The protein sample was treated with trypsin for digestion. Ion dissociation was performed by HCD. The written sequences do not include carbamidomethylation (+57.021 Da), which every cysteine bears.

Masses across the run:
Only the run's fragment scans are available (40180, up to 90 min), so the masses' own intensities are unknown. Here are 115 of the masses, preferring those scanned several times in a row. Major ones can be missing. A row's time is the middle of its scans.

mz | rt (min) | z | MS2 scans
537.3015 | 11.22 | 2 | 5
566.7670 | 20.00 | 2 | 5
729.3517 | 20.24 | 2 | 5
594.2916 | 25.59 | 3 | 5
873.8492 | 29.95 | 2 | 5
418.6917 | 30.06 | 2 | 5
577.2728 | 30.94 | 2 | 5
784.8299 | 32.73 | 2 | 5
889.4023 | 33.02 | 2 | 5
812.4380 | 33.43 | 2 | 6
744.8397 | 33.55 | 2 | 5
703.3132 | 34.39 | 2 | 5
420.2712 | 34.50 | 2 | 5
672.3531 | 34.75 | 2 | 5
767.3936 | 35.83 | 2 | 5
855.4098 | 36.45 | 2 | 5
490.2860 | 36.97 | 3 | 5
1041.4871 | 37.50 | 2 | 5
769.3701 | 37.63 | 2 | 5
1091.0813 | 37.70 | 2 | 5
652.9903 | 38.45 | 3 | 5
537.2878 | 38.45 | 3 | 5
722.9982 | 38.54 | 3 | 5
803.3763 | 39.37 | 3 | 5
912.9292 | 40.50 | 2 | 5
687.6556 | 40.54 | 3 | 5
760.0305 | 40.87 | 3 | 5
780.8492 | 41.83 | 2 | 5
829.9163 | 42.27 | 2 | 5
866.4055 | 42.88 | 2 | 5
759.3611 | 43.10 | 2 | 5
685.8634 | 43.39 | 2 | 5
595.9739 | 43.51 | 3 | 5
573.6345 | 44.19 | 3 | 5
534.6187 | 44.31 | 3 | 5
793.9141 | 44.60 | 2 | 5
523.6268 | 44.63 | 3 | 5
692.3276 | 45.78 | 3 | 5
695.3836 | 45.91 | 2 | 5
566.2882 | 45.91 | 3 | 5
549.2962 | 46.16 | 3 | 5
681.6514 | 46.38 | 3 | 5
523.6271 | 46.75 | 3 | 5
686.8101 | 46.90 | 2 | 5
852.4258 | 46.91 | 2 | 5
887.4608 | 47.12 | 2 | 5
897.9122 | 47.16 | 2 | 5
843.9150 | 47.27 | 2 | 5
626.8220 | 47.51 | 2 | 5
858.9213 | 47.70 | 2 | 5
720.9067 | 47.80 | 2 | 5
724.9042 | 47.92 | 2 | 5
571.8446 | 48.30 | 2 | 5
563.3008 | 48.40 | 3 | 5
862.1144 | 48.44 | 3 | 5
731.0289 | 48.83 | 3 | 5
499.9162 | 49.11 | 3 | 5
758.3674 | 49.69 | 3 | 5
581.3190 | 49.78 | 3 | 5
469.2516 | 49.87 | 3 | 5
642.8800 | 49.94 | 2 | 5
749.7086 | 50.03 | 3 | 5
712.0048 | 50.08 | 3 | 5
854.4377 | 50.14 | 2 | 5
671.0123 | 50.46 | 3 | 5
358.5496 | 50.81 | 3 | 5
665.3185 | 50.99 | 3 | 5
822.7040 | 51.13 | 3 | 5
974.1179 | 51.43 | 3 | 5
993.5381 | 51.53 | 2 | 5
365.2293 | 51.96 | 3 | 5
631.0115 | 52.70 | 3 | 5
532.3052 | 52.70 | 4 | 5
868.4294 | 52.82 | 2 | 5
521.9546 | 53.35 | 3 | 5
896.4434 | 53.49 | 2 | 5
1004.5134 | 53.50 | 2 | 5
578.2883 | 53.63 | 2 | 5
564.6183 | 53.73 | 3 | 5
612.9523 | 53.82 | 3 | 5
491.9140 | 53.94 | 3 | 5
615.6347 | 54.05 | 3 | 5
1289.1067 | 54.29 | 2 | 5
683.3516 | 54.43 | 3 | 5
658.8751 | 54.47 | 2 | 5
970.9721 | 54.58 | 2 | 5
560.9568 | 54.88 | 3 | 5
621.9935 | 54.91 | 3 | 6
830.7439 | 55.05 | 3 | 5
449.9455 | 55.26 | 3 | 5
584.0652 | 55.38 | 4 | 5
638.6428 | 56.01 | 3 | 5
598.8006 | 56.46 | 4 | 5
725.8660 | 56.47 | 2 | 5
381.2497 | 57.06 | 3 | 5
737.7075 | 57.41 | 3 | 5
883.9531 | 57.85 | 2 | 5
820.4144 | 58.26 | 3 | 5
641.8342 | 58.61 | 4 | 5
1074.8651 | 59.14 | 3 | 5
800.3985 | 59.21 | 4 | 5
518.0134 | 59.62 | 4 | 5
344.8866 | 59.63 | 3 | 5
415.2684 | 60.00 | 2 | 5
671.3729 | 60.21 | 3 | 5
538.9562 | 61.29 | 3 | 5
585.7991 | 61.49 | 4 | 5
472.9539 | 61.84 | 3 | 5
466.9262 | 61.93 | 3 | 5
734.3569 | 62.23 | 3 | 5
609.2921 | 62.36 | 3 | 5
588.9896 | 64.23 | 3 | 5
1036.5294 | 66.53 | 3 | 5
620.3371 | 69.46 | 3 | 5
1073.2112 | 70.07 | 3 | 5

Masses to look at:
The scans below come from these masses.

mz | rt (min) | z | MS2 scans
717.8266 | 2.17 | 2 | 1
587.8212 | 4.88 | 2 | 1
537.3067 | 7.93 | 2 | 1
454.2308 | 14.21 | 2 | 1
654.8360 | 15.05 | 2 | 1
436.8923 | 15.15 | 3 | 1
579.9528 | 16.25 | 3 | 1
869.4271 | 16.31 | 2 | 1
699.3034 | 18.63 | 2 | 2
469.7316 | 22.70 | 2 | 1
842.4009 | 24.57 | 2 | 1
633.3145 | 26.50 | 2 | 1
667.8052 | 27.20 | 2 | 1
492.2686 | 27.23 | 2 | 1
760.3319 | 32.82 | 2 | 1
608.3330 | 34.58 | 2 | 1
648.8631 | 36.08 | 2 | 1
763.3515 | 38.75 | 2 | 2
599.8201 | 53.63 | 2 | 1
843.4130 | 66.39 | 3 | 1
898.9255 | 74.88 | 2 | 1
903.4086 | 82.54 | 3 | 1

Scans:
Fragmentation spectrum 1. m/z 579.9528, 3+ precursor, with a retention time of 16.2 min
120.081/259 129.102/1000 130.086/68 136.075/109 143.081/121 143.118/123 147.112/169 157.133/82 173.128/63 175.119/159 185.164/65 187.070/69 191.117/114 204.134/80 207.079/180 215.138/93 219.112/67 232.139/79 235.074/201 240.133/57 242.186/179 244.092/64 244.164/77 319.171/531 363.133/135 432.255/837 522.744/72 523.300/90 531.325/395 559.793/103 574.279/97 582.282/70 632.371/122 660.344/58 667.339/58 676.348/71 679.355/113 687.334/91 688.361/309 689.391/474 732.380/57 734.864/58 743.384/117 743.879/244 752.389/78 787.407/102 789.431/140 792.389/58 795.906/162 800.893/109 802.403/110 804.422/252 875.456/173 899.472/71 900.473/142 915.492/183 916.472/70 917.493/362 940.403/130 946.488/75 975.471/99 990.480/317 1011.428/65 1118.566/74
Peak assignments: 175.119 = y1 +R | 319.171 = y3 +GS | 432.255 = y4 +I | 531.325 = y5 +V | 632.371 = y6 +T | 689.391 = y7 +G | 804.422 = y8 +D | 875.456 = y9 +A | 990.480 = y10 +D | 559.793 = y11++ +K | 688.361 = y14++ +GSL | 752.389 = y15++ +Q | 795.906 = y16++ +S | 235.074 = b2 +M[Oxidation]S | 363.133 = b3 +Q | 679.355 = y14-H2O++ | 743.384 = y15-H2O++ | 743.879 = y15-NH3++ | 207.079 = a2 | 574.279 = p-NH3+++ | 187.070 = DA internal | 242.186 = LK internal | 244.092 = ADG internal
Sequence: M[Oxidation]SQGSLKDADGTVIGSR (confident)

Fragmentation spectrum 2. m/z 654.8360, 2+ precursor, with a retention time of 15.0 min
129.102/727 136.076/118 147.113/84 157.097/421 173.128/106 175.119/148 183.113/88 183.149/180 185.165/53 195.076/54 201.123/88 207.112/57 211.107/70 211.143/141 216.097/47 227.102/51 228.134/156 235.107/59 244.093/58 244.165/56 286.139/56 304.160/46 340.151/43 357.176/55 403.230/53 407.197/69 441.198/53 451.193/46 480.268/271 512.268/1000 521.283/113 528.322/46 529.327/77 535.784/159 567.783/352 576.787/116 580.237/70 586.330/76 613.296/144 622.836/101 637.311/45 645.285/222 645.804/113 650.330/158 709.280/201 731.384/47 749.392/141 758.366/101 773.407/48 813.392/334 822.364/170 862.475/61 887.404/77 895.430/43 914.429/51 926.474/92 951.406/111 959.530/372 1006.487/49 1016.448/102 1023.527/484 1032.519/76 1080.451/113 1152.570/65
Peak assignments: 147.113 = y1 +K | 521.283 = y4 +AM[Oxidation]R | 650.330 = y5 +E | 813.392 = y6 +Y | 407.197 = y6++ | 926.474 = y7 +L | 1023.527 = y8 +P | 512.268 = y8++ | 1152.570 = y9 +E | 576.787 = y9++ | 157.097 = b2 +GV | 286.139 = b3 +E | 586.330 = y5-CH4SO | 749.392 = y6-CH4SO | 862.475 = y7-CH4SO | 959.530 = y8-CH4SO | 480.268 = y8-CH4SO++ | 567.783 = y9-H2O++ | 129.102 = a2 | 622.836 = p-CH4SO++ | 183.149 = PL-CO internal | 211.143 = PL internal | 227.102 = EP internal | 136.076 = Imm-Y
Sequence: GVEPLYEAM[Oxidation]RK (confident)

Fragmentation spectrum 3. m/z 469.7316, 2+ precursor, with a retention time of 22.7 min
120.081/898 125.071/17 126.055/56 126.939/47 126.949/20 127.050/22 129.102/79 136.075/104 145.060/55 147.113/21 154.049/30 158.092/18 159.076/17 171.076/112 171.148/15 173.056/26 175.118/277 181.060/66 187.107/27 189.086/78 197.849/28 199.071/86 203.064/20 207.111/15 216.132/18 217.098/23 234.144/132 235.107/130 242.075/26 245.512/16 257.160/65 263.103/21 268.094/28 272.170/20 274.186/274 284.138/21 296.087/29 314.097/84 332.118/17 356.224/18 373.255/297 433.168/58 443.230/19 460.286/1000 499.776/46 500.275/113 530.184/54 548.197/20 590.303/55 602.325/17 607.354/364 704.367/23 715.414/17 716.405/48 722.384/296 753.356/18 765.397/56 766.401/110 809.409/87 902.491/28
Peak assignments: 175.118 = y1 +R | 274.186 = y2 +V | 373.255 = y3 +V | 460.286 = y4 +S | 607.354 = y5 +F | 722.384 = y6 +D | 809.409 = y7 +S | 158.092 = y1-NH3 | 257.160 = y2-NH3 | 356.224 = y3-NH3 | 704.367 = y6-H2O | 199.071 = b2-H2O | 314.097 = b3-H2O | 548.197 = b5-H2O | 189.086 = a2 | 187.107 = SV internal | 203.064 = SD internal | 207.111 = FS-CO internal | 217.098 = FS-H2O internal | 235.107 = FS internal | 263.103 = DF internal | 120.081 = Imm-F
Sequence: ESDFSVVR (confident)

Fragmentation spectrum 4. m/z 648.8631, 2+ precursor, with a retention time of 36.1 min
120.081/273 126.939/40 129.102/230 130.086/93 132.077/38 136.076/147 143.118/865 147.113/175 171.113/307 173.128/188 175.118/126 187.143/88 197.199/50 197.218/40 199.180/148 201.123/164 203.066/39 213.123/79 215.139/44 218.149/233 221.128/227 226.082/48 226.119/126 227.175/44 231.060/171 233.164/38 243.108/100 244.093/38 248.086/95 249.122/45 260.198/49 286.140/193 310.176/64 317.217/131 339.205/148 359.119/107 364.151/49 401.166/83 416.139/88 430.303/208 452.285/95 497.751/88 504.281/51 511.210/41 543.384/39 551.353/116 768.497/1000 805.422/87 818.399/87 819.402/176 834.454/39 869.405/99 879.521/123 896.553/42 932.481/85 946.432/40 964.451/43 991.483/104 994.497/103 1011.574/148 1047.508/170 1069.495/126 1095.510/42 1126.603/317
Peak assignments: 147.113 = y1 +K | 218.149 = y2 +A | 317.217 = y3 +V | 430.303 = y4 +L | 543.384 = y5 +I | 768.497 = y7 +PQ | 896.553 = y8 +Q | 1011.574 = y9 +D | 1126.603 = y10 +D | 171.113 = b2 +GI | 286.140 = b3 +D | 401.166 = b4 +D | 129.102 = y1-H2O | 130.086 = y1-NH3 | 201.123 = y2-NH3 | 879.521 = y8-NH3 | 511.210 = b5-H2O | 143.118 = a2 | 199.180 = IL-CO internal | 203.066 = DD-CO internal | 226.119 = QP internal | 227.175 = IL internal | 231.060 = DD internal | 244.093 = DQ internal | 359.119 = DDQ internal | 452.285 = PQIL internal | 551.353 = PQILV internal
Sequence: GIDDQPQILVAK (confident)

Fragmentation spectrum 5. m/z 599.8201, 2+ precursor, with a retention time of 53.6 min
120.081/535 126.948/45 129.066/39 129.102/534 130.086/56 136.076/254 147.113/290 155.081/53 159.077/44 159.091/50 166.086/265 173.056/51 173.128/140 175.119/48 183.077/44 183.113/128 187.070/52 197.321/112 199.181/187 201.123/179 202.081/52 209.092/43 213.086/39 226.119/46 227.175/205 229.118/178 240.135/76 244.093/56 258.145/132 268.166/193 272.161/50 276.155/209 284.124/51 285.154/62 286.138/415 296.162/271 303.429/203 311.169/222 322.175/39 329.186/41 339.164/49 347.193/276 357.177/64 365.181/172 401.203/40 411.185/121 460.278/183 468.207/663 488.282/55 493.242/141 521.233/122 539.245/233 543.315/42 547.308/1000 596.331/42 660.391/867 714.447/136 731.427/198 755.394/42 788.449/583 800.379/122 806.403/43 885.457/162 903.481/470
Peak assignments: 147.113 = y1 +K | 276.155 = y2 +E | 347.193 = y3 +A | 460.278 = y4 +L | 547.308 = y5 +S | 660.391 = y6 +I | 731.427 = y7 +A | 788.449 = y8 +G | 903.481 = y9 +D | 183.077 = b2 +[Gln->pyro-Glu]-QA | 296.162 = b3 +L | 411.185 = b4 +D | 468.207 = b5 +G | 539.245 = b6 +A | 129.102 = y1-H2O | 130.086 = y1-NH3 | 258.145 = y2-H2O | 329.186 = y3-H2O | 885.457 = y9-H2O | 521.233 = b6-H2O | 155.081 = a2 | 268.166 = a3 | 129.066 = GA internal | 173.056 = DG internal | 173.128 = IS-CO internal | 183.113 = IS-H2O internal | 201.123 = IS internal | 229.118 = LD internal | 244.093 = DGA internal | 272.161 = AIS internal | 286.138 = LDG internal | 357.177 = ALDG internal | 401.203 = SLAE internal
Sequence: [Gln->pyro-Glu]-QALDGAISLAEK (confident)

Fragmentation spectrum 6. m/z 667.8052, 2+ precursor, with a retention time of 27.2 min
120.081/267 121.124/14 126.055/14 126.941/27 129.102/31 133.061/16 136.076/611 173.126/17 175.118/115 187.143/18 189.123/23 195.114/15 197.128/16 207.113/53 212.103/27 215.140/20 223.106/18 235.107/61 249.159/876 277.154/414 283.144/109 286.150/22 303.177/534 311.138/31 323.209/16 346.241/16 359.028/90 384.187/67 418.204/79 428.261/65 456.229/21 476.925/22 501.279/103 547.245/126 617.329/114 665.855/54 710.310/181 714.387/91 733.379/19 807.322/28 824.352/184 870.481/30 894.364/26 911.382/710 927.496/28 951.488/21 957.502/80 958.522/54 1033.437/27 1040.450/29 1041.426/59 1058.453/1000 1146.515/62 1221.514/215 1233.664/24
Peak assignments: 175.118 = y1 +R | 303.177 = y2 +Q | 418.204 = y3 +D | 547.245 = y4 +E | 710.310 = y5 +Y | 824.352 = y6 +N | 911.382 = y7 +S | 1058.453 = y8 +F | 1221.514 = y9 +Y | 277.154 = b2 +IY | 286.150 = y2-NH3 | 807.322 = y6-NH3 | 894.364 = y7-NH3 | 1040.450 = y8-H2O | 1041.426 = y8-NH3 | 249.159 = a2 | 207.113 = FS-CO internal | 235.107 = FS internal | 283.144 = YF-CO internal | 311.138 = YF internal | 120.081 = Imm-F | 136.076 = Imm-Y
Sequence: IYFSNYEDQR (confident)

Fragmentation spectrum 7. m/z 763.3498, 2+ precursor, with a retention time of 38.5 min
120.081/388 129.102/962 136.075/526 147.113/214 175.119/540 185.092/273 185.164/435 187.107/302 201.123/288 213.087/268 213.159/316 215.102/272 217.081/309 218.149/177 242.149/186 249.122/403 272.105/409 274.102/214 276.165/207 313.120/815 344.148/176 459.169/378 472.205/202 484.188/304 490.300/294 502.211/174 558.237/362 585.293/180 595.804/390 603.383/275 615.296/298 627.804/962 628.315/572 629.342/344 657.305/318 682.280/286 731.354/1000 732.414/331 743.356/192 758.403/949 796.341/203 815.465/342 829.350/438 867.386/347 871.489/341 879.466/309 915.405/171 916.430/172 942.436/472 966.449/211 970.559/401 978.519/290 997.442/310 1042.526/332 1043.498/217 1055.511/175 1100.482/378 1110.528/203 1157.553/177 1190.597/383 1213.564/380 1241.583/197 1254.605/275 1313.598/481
Peak assignments: 313.120 = y2 +M[Oxidation]F | 502.211 = b4 | 615.296 = b5 +I | 743.356 = b7 +GA | 915.405 = b9 +GD | 1100.482 = b11 +QG | 1213.564 = b12 +L | 249.122 = y2-CH4SO | 120.081 = Imm-F
Sequence: KEEDIGAGDQGLM[Oxidation]F (fairly confident)

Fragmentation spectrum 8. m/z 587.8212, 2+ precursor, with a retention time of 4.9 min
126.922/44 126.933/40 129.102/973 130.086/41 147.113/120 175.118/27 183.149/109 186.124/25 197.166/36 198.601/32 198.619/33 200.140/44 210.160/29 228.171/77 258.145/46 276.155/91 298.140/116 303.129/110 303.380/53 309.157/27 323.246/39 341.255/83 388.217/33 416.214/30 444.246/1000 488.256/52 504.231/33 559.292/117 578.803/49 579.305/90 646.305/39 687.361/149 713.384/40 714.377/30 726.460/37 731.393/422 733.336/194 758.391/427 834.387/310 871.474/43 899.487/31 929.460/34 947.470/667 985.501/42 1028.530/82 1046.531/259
Peak assignments: 147.113 = y1 +K | 276.155 = y2 +E | 444.246 = y4 +PA | 646.305 = y6 +SD | 733.336 = y7 +S | 834.387 = y8 +T | 947.470 = y9 +L | 1046.531 = y10 +V | 228.171 = b2 +KV | 341.255 = b3 +L | 731.393 = b7 | 899.487 = b9 +PA | 1028.530 = b10 +E | 129.102 = y1-H2O | 130.086 = y1-NH3 | 258.145 = y2-H2O | 929.460 = y9-H2O | 210.160 = b2-H2O | 323.246 = b3-H2O | 713.384 = b7-H2O | 579.305 = p-NH3++ | 298.140 = PAE internal
Sequence: KVLTSSDPAEK (confident)

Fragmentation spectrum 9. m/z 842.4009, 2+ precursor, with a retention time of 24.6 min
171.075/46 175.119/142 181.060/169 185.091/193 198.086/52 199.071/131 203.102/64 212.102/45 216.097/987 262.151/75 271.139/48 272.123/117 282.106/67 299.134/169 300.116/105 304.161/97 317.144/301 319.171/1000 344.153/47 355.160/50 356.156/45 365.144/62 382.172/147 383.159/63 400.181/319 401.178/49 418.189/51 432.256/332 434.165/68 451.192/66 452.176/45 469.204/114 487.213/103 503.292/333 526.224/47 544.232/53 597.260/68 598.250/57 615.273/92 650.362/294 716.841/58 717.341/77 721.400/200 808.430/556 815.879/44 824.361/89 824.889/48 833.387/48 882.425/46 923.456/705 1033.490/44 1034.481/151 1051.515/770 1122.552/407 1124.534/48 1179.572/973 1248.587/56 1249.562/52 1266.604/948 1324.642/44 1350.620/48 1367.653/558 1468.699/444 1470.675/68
Peak assignments: 175.119 = y1 +R | 262.151 = y2 +S | 319.171 = y3 +G | 432.256 = y4 +I | 503.292 = y5 +A | 650.362 = y6 +F | 721.400 = y7 +A | 808.430 = y8 +S | 923.456 = y9 +D | 1051.515 = y10 +Q | 1122.552 = y11 +A | 1179.572 = y12 +G | 1266.604 = y13 +S | 1367.653 = y14 +T | 1468.699 = y15 +T | 216.097 = b2 +SQ | 317.144 = b3 +T | 418.189 = b4 +T | 1034.481 = y10-NH3 | 1248.587 = y13-H2O | 1350.620 = y14-NH3 | 198.086 = b2-H2O | 199.071 = b2-NH3 | 299.134 = b3-H2O | 300.116 = b3-NH3 | 400.181 = b4-H2O | 487.213 = b5-H2O | 544.232 = b6-H2O | 615.273 = b7-H2O | 833.387 = p-H2O++ | 185.091 = TT-H2O internal | 203.102 = TT internal | 344.153 = SGAQ internal
Sequence: SQTTSGAQDSAFAIGSR (confident)

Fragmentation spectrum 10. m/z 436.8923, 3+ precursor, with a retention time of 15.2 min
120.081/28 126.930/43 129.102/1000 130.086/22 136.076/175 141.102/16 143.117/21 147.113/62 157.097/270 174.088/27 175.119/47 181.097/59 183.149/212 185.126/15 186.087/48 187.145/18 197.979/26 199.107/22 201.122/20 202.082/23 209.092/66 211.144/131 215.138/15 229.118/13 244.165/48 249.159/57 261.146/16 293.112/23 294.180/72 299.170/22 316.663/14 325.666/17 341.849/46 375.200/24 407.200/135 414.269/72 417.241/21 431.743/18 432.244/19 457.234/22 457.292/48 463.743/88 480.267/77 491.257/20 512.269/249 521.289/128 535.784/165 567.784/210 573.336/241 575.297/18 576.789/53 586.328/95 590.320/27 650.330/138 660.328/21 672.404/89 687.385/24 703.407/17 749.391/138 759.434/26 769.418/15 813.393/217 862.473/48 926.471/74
The same neutral mass as scan 2, at another charge and at about the same time. Recurring here: scan 2's y1, y4, y5, y6, y6++, y7, y8++ and y9++.
Peak assignments: 147.113 = y1 +K | 521.289 = y4 +AM[Oxidation]R | 261.146 = y4++ | 650.330 = y5 +E | 325.666 = y5++ | 813.393 = y6 +Y | 407.200 = y6++ | 926.471 = y7 +L | 463.743 = y7++ | 512.269 = y8++ +P | 341.849 = y8+++ | 576.789 = y9++ +E | 157.097 = b2 +GV | 130.086 = y1-NH3 | 457.292 = y4-CH4SO | 586.328 = y5-CH4SO | 316.663 = y5-H2O++ | 749.391 = y6-CH4SO | 375.200 = y6-CH4SO++ | 862.473 = y7-CH4SO | 431.743 = y7-CH4SO++ | 480.267 = y8-CH4SO++ | 567.784 = y9-H2O++ | 129.102 = a2 | 183.149 = PL-CO internal | 201.122 = VE-CO internal | 211.144 = PL internal | 229.118 = VE internal | 293.112 = YE internal | 136.076 = Imm-Y | 432.244 = y7-CH4SO++ 13C
Sequence: GVEPLYEAM[Oxidation]RK (confident)

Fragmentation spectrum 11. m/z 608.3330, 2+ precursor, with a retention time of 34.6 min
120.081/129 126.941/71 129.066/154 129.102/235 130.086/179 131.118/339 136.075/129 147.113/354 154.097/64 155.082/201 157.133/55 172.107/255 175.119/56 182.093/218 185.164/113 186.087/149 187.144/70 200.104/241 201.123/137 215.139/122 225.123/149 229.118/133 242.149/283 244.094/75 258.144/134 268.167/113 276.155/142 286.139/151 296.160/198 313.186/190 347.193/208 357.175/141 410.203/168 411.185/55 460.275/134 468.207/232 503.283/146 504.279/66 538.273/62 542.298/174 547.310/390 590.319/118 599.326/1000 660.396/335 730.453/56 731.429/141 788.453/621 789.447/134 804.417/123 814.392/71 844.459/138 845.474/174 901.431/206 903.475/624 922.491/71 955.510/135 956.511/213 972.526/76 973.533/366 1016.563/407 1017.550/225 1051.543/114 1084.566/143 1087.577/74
Against scan 5, this peptide measures about 17.03 Da heavier. Recurring here: scan 5's y2, y3, y4, y5, y6, y7, y8 and y9. Moved by the same mass: scan 5's b2 to 200.104, b3 to 313.186.
Peak assignments: 147.113 = y1 +K | 276.155 = y2 +E | 347.193 = y3 +A | 460.275 = y4 +L | 547.310 = y5 +S | 660.396 = y6 +I | 731.429 = y7 +A | 788.453 = y8 +G | 903.475 = y9 +D | 1016.563 = y10 +L | 200.104 = b2 +QA | 313.186 = b3 +L | 129.102 = y1-H2O | 130.086 = y1-NH3 | 258.144 = y2-H2O | 182.093 = b2-H2O | 296.160 = b3-NH3 | 410.203 = b4-H2O | 411.185 = b4-NH3 | 468.207 = b5-NH3 | 922.491 = b10-H2O | 1051.543 = b11-H2O | 172.107 = a2 | 599.326 = p-H2O++ | 129.066 = GA internal | 201.123 = IS internal | 229.118 = LD internal | 242.149 = GAI internal | 244.094 = DGA internal | 286.139 = LDG internal | 357.175 = ALDG internal
Sequence: QALDGAISLAEK (confident)

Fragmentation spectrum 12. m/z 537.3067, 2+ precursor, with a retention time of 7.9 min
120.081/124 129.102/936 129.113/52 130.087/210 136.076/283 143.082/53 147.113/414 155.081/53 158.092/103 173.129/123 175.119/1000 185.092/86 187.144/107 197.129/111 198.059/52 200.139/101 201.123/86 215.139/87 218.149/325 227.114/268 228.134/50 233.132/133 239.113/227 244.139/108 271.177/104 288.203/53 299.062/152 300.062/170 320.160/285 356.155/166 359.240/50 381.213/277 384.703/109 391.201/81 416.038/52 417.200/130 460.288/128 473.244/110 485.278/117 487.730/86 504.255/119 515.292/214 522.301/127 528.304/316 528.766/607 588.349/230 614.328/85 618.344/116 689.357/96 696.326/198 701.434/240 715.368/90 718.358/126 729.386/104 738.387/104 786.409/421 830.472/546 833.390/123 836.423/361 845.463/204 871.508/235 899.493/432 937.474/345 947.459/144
Peak assignments: 175.119 = y1 +R | 288.203 = y2 +I | 359.240 = y3 +A | 460.288 = y4 +T | 588.349 = y5 +Q | 701.434 = y6 +I | 830.472 = y7 +E | 244.139 = b2 +SR | 614.328 = b5 +EIQ | 715.368 = b6 +T | 786.409 = b7 +A | 899.493 = b8 +I | 158.092 = y1-NH3 | 271.177 = y2-NH3 | 485.278 = y8-NH3++ | 227.114 = b2-NH3 | 356.155 = b3-NH3 | 384.703 = b7-H2O++ | 528.304 = p-H2O++ | 129.113 = Imm-R
Sequence: SREIQTAIR (confident)

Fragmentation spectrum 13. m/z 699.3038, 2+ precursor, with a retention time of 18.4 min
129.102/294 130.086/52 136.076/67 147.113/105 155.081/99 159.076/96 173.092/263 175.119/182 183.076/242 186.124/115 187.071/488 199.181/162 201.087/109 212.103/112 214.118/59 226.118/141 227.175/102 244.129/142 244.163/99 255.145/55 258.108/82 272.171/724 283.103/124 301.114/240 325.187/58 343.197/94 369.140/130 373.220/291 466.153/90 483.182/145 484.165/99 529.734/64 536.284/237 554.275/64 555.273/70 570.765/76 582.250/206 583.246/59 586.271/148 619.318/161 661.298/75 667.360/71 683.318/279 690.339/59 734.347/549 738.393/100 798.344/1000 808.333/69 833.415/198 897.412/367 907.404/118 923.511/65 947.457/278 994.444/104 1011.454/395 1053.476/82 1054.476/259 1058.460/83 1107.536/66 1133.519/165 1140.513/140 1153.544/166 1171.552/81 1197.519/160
Peak assignments: 175.119 = y1 +R | 272.171 = y2 +P | 373.220 = y3 +T | 536.284 = y4 +Y | 683.318 = y5 +M[Oxidation] | 798.344 = y6 +D | 897.412 = y7 +V | 1011.454 = y8 +N | 1197.519 = y10 +GE | 201.087 = b2 +EA | 258.108 = b3 +G | 255.145 = y2-NH3 | 619.318 = y5-CH4SO | 734.347 = y6-CH4SO | 833.415 = y7-CH4SO | 947.457 = y8-CH4SO | 1133.519 = y10-CH4SO | 183.076 = b2-H2O | 369.140 = b4-H2O | 483.182 = b5-H2O | 484.165 = b5-NH3 | 582.250 = b6-H2O | 173.092 = a2 | 159.076 = GE-CO internal | 186.124 = NV-CO internal | 187.071 = GE internal | 214.118 = NV internal | 283.103 = GEN-H2O internal | 301.114 = GEN internal | 136.076 = Imm-Y
Sequence: EAGENVDM[Oxidation]YTPR (confident)

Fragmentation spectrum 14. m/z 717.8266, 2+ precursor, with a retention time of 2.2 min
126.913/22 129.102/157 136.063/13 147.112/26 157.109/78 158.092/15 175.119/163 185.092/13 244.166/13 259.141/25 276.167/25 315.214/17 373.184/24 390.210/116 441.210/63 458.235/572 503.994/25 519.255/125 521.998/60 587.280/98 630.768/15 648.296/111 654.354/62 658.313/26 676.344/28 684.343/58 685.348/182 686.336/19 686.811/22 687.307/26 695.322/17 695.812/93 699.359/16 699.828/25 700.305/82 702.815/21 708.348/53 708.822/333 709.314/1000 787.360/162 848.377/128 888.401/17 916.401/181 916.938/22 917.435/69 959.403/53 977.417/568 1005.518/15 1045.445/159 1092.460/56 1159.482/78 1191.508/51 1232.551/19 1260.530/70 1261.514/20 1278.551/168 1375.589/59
Peak assignments: 175.119 = y1 +R | 276.167 = y2 +T | 390.210 = y3 +N | 519.255 = y4 +E | 648.296 = y5 +E | 848.377 = y7 +AE | 977.417 = y8 +E | 1191.508 = y10 +VD | 1278.551 = y11 +S | 458.235 = b4 | 587.280 = b5 +E | 658.313 = b6 +A | 787.360 = b7 +E | 916.401 = b8 +E | 1045.445 = b9 +E | 1159.482 = b10 +N | 1260.530 = b11 +T | 630.768 = b11++ | 157.109 = y1-H2O | 158.092 = y1-NH3 | 259.141 = y2-NH3 | 373.184 = y3-NH3 | 959.403 = y8-H2O | 1261.514 = y11-NH3 | 441.210 = b4-NH3 | 315.214 = a3 | 888.401 = a8 | 708.822 = p-H2O++ | 709.314 = p-NH3++
Sequence: RSVDEAEEENTR (confident)

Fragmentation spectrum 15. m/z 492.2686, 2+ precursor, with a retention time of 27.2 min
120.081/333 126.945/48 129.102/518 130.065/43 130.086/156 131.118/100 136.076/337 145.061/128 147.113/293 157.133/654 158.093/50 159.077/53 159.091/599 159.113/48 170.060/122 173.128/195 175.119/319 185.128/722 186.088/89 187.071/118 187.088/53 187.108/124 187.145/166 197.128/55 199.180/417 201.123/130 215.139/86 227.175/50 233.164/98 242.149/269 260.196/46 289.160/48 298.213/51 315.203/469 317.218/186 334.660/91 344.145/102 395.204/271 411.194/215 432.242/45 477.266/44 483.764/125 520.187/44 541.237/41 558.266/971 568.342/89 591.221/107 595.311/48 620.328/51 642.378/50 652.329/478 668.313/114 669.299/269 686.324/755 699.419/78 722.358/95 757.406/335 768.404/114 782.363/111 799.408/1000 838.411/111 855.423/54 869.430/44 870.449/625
Peak assignments: 175.119 = y1 +R | 395.204 = y3 +GY | 558.266 = y4 +Y | 686.324 = y5 +Q | 799.408 = y6 +L | 870.449 = y7 +A | 185.128 = b2 +LA | 298.213 = b3 +L | 158.093 = y1-NH3 | 541.237 = y4-NH3 | 669.299 = y5-NH3 | 157.133 = a2 | 242.149 = LQ internal | 136.076 = Imm-Y
Sequence: LALQYGYR (confident)

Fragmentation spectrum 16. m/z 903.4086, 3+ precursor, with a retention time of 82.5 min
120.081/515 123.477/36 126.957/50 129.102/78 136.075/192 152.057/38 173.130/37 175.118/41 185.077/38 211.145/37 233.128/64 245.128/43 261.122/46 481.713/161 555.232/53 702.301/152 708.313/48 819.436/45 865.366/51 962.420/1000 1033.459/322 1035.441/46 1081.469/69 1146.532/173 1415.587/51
Peak assignments: 175.118 = y1 +R | 555.232 = y4 +GCY | 702.301 = y5 +F | 865.366 = y6 +Y | 962.420 = y7 +P | 481.713 = y7++ | 1033.459 = y8 +A | 1146.532 = y9 +L | 1081.469 = b9 | 1415.587 = b12 +YNG | 708.313 = b12++ | 233.128 = PY-CO internal | 261.122 = PY internal | 120.081 = Imm-F | 136.075 = Imm-Y
Sequence: DDKLEFDAFYNGFLAPYFGCYR (fairly confident)

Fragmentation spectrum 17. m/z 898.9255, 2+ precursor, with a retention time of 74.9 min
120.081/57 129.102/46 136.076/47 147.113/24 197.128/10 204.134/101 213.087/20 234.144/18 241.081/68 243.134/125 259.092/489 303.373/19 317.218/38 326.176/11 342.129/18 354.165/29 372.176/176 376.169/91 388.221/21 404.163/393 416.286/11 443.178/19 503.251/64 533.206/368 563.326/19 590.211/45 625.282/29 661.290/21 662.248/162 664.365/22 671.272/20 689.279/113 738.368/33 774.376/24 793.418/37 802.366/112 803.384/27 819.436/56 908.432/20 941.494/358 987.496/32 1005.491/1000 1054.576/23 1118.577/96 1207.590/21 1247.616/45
Peak assignments: 147.113 = y1 +K | 204.134 = y2 +G | 317.218 = y3 +I | 416.286 = y4 +V | 563.326 = y5 +M[Oxidation] | 664.365 = y6 +T | 793.418 = y7 +E | 908.432 = y8 +D | 1005.491 = y9 +P | 503.251 = y9++ | 1118.577 = y10 +I | 1247.616 = y11 +E | 129.102 = y1-H2O | 941.494 = y9-CH4SO | 1054.576 = y10-CH4SO | 342.129 = PDE internal | 354.165 = IEE-H2O internal | 372.176 = IEE internal | 443.178 = PDET internal | 590.211 = PDETM[Oxidation] internal | 689.279 = PDETM[Oxidation]V internal | 120.081 = Imm-F
Sequence: CFIEEIPDETM[Oxidation]VIGK (confident)

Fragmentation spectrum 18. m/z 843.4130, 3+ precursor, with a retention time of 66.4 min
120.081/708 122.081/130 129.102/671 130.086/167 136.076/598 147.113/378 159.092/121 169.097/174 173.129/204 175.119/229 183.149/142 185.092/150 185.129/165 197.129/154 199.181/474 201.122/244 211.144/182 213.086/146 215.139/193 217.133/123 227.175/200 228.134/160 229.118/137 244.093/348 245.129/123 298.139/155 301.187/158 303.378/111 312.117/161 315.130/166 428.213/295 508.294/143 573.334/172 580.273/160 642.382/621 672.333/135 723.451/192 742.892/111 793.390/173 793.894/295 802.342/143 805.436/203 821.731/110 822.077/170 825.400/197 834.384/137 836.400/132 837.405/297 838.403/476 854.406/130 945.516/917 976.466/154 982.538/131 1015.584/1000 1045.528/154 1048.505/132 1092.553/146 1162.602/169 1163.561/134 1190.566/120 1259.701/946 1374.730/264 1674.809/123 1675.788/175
Peak assignments: no ion series assigned
Sequence: unassigned

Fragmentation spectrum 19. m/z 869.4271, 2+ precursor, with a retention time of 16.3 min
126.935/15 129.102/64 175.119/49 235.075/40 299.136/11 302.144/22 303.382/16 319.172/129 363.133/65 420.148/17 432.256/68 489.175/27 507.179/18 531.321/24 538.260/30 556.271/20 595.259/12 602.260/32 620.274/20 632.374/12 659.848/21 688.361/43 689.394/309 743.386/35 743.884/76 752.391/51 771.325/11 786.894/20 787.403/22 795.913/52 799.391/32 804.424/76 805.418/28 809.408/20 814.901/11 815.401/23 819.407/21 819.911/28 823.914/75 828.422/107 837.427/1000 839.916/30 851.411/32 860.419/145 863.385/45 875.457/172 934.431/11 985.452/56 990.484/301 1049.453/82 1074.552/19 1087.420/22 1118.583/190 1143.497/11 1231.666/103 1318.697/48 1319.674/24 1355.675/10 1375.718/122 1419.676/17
The same neutral mass as scan 1, in a different charge state and at about the same time. Recurring here: that scan's y6, y7, y8, y9, y10, y14++, y15++ and y16++.
Peak assignments: 175.119 = y1 +R | 319.172 = y3 +GS | 432.256 = y4 +I | 531.321 = y5 +V | 632.374 = y6 +T | 689.394 = y7 +G | 804.424 = y8 +D | 875.457 = y9 +A | 990.484 = y10 +D | 1118.583 = y11 +K | 1231.666 = y12 +L | 1318.697 = y13 +S | 659.848 = y13++ | 1375.718 = y14 +G | 688.361 = y14++ | 752.391 = y15++ +Q | 795.913 = y16++ +S | 235.075 = b2 +M[Oxidation]S | 363.133 = b3 +Q | 420.148 = b4 +G | 507.179 = b5 +S | 620.274 = b6 +L | 863.385 = b8 +KD | 934.431 = b9 +A | 1049.453 = b10 +D | 1419.676 = b14 | 302.144 = y3-NH3 | 787.403 = y8-NH3 | 743.386 = y15-H2O++ | 743.884 = y15-NH3++ | 786.894 = y16-H2O++ | 299.136 = b3-CH4SO | 489.175 = b5-H2O | 556.271 = b6-CH4SO | 602.260 = b6-H2O | 799.391 = b8-CH4SO | 985.452 = b10-CH4SO | 595.259 = b12-H2O++ | 1355.675 = b14-CH4SO | 837.427 = p-CH4SO++ | 860.419 = p-H2O++
Sequence: M[Oxidation]SQGSLKDADGTVIGSR (confident)

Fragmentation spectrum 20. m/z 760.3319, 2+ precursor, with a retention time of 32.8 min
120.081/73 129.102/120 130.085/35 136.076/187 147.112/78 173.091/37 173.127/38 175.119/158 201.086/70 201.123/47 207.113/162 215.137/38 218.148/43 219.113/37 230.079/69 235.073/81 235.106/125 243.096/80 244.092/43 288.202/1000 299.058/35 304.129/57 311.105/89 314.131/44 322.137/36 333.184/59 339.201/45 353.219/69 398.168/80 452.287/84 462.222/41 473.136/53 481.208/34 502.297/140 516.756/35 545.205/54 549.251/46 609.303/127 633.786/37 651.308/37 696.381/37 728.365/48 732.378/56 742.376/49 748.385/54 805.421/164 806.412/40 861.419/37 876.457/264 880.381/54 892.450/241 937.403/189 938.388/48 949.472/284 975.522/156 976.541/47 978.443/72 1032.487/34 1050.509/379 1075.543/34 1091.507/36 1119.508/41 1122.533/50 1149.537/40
Peak assignments: no ion series assigned
Sequence: unknown
Seems to contain ions of: YAYM[Oxidation]VAGGPQTFAK, charge 2, m/z 760.37; its peaks: 147.112 = y1 | 218.148 = y2 | 235.106 = b2 | 398.168 = b3 | 545.205 = b4 | 805.421 = y8 | 876.457 = y9 | 975.522 = y10

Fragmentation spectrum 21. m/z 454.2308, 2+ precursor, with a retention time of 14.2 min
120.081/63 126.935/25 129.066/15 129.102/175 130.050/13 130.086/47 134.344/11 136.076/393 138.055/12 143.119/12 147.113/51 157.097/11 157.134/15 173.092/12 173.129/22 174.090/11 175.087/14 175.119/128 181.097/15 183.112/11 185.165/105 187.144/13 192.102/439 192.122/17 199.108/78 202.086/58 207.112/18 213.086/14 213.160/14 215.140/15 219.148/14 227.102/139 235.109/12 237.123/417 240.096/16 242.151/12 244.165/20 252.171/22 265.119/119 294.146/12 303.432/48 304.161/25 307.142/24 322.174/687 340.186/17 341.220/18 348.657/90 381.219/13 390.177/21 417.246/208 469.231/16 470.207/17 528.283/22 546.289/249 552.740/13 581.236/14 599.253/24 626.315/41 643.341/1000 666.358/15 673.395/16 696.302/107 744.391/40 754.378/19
Peak assignments: 175.119 = y1 +R | 417.246 = y3 +EI | 546.289 = y4 +E | 643.341 = y5 +P | 322.174 = y5++ | 744.391 = y6 +T | 265.119 = b2 +YT | 528.283 = y4-H2O | 626.315 = y5-NH3 | 237.123 = a2 | 181.097 = TP-H2O internal | 199.108 = TP internal | 227.102 = PE internal | 469.231 = PEEI internal | 136.076 = Imm-Y
Sequence: YTPEEIR (leaning) / TYPEEIR (doubtful)
More than one peptide fits the precursor and some of the fragments.

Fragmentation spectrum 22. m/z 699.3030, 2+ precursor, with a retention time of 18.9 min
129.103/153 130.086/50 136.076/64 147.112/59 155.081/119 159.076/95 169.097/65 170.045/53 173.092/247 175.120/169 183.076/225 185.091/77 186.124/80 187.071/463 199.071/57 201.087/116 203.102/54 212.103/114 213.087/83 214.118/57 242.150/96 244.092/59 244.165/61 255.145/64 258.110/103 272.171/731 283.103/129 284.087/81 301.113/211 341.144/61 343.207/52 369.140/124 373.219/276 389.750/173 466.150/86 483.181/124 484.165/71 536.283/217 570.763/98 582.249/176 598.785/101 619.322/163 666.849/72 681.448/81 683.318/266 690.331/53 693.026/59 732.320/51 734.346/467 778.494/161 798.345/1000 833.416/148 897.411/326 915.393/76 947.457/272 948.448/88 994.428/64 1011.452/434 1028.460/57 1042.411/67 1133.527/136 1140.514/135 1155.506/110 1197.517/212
Same precursor as scan 13 and at about the same time. Shared peaks include that scan's y2, y3, y4, y5, y6, y7, y8 and y10.
Peak assignments: 175.120 = y1 +R | 272.171 = y2 +P | 373.219 = y3 +T | 536.283 = y4 +Y | 683.318 = y5 +M[Oxidation] | 798.345 = y6 +D | 897.411 = y7 +V | 1011.452 = y8 +N | 1140.514 = y9 +E | 1197.517 = y10 +G | 201.087 = b2 +EA | 258.110 = b3 +G | 255.145 = y2-NH3 | 619.322 = y5-CH4SO | 734.346 = y6-CH4SO | 833.416 = y7-CH4SO | 947.457 = y8-CH4SO | 994.428 = y8-NH3 | 1133.527 = y10-CH4SO | 183.076 = b2-H2O | 369.140 = b4-H2O | 483.181 = b5-H2O | 484.165 = b5-NH3 | 582.249 = b6-H2O | 173.092 = a2 | 159.076 = GE-CO internal | 186.124 = NV-CO internal | 187.071 = GE internal | 214.118 = NV internal | 244.092 = EN internal | 283.103 = GEN-H2O internal | 301.113 = GEN internal | 136.076 = Imm-Y
Sequence: EAGENVDM[Oxidation]YTPR (confident)

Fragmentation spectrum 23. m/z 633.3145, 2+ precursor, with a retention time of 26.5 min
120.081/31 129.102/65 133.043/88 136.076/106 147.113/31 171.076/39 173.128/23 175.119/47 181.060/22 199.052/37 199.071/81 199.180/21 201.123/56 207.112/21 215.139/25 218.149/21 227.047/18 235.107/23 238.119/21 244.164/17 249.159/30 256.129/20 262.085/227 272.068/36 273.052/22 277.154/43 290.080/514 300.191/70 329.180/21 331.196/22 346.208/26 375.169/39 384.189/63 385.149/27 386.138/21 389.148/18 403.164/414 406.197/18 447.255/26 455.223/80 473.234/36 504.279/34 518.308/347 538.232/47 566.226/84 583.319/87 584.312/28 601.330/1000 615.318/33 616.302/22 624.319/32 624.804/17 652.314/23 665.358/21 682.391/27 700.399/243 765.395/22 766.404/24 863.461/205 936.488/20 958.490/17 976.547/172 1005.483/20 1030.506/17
Peak assignments: 147.113 = y1 +K | 218.149 = y2 +A | 346.208 = y3 +Q | 447.255 = y4 +T | 504.279 = y5 +G | 601.330 = y6 +P | 700.399 = y7 +V | 863.461 = y8 +Y | 976.547 = y9 +L | 290.080 = b2 +CE | 403.164 = b3 +L | 566.226 = b4 +Y | 129.102 = y1-H2O | 201.123 = y2-NH3 | 329.180 = y3-NH3 | 583.319 = y6-H2O | 682.391 = y7-H2O | 272.068 = b2-H2O | 385.149 = b3-H2O | 133.043 = a1 | 262.085 = a2 | 375.169 = a3 | 538.232 = a4 | 624.804 = p-NH3++ | 238.119 = PGT-H2O internal | 249.159 = LY-CO internal | 256.129 = PGT internal | 277.154 = LY internal | 384.189 = PGTQ internal | 406.197 = ELY internal | 455.223 = PGTQA internal | 136.076 = Imm-Y
Sequence: CELYVPGTQAK (confident)

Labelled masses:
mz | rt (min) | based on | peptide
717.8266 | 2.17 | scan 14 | RSVDEAEEENTR
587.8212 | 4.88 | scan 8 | KVLTSSDPAEK
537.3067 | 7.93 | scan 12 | SREIQTAIR
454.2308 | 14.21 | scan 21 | YTPEEIR (uncertain)
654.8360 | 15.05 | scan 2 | GVEPLYEAM[Oxidation]RK
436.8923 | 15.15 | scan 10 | GVEPLYEAM[Oxidation]RK
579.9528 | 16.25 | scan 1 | M[Oxidation]SQGSLKDADGTVIGSR
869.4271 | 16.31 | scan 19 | M[Oxidation]SQGSLKDADGTVIGSR
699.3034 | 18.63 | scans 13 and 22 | EAGENVDM[Oxidation]YTPR
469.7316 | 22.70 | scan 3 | ESDFSVVR
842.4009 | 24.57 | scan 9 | SQTTSGAQDSAFAIGSR
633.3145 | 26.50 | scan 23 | CELYVPGTQAK
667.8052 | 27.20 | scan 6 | IYFSNYEDQR
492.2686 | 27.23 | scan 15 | LALQYGYR
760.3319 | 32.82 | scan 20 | unknown
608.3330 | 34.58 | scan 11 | QALDGAISLAEK
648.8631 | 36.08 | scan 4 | GIDDQPQILVAK
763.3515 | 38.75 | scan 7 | KEEDIGAGDQGLM[Oxidation]F
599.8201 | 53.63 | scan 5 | [Gln->pyro-Glu]-QALDGAISLAEK
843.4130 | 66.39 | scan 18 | unknown
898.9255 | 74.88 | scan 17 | CFIEEIPDETM[Oxidation]VIGK
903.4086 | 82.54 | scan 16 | DDKLEFDAFYNGFLAPYFGCYR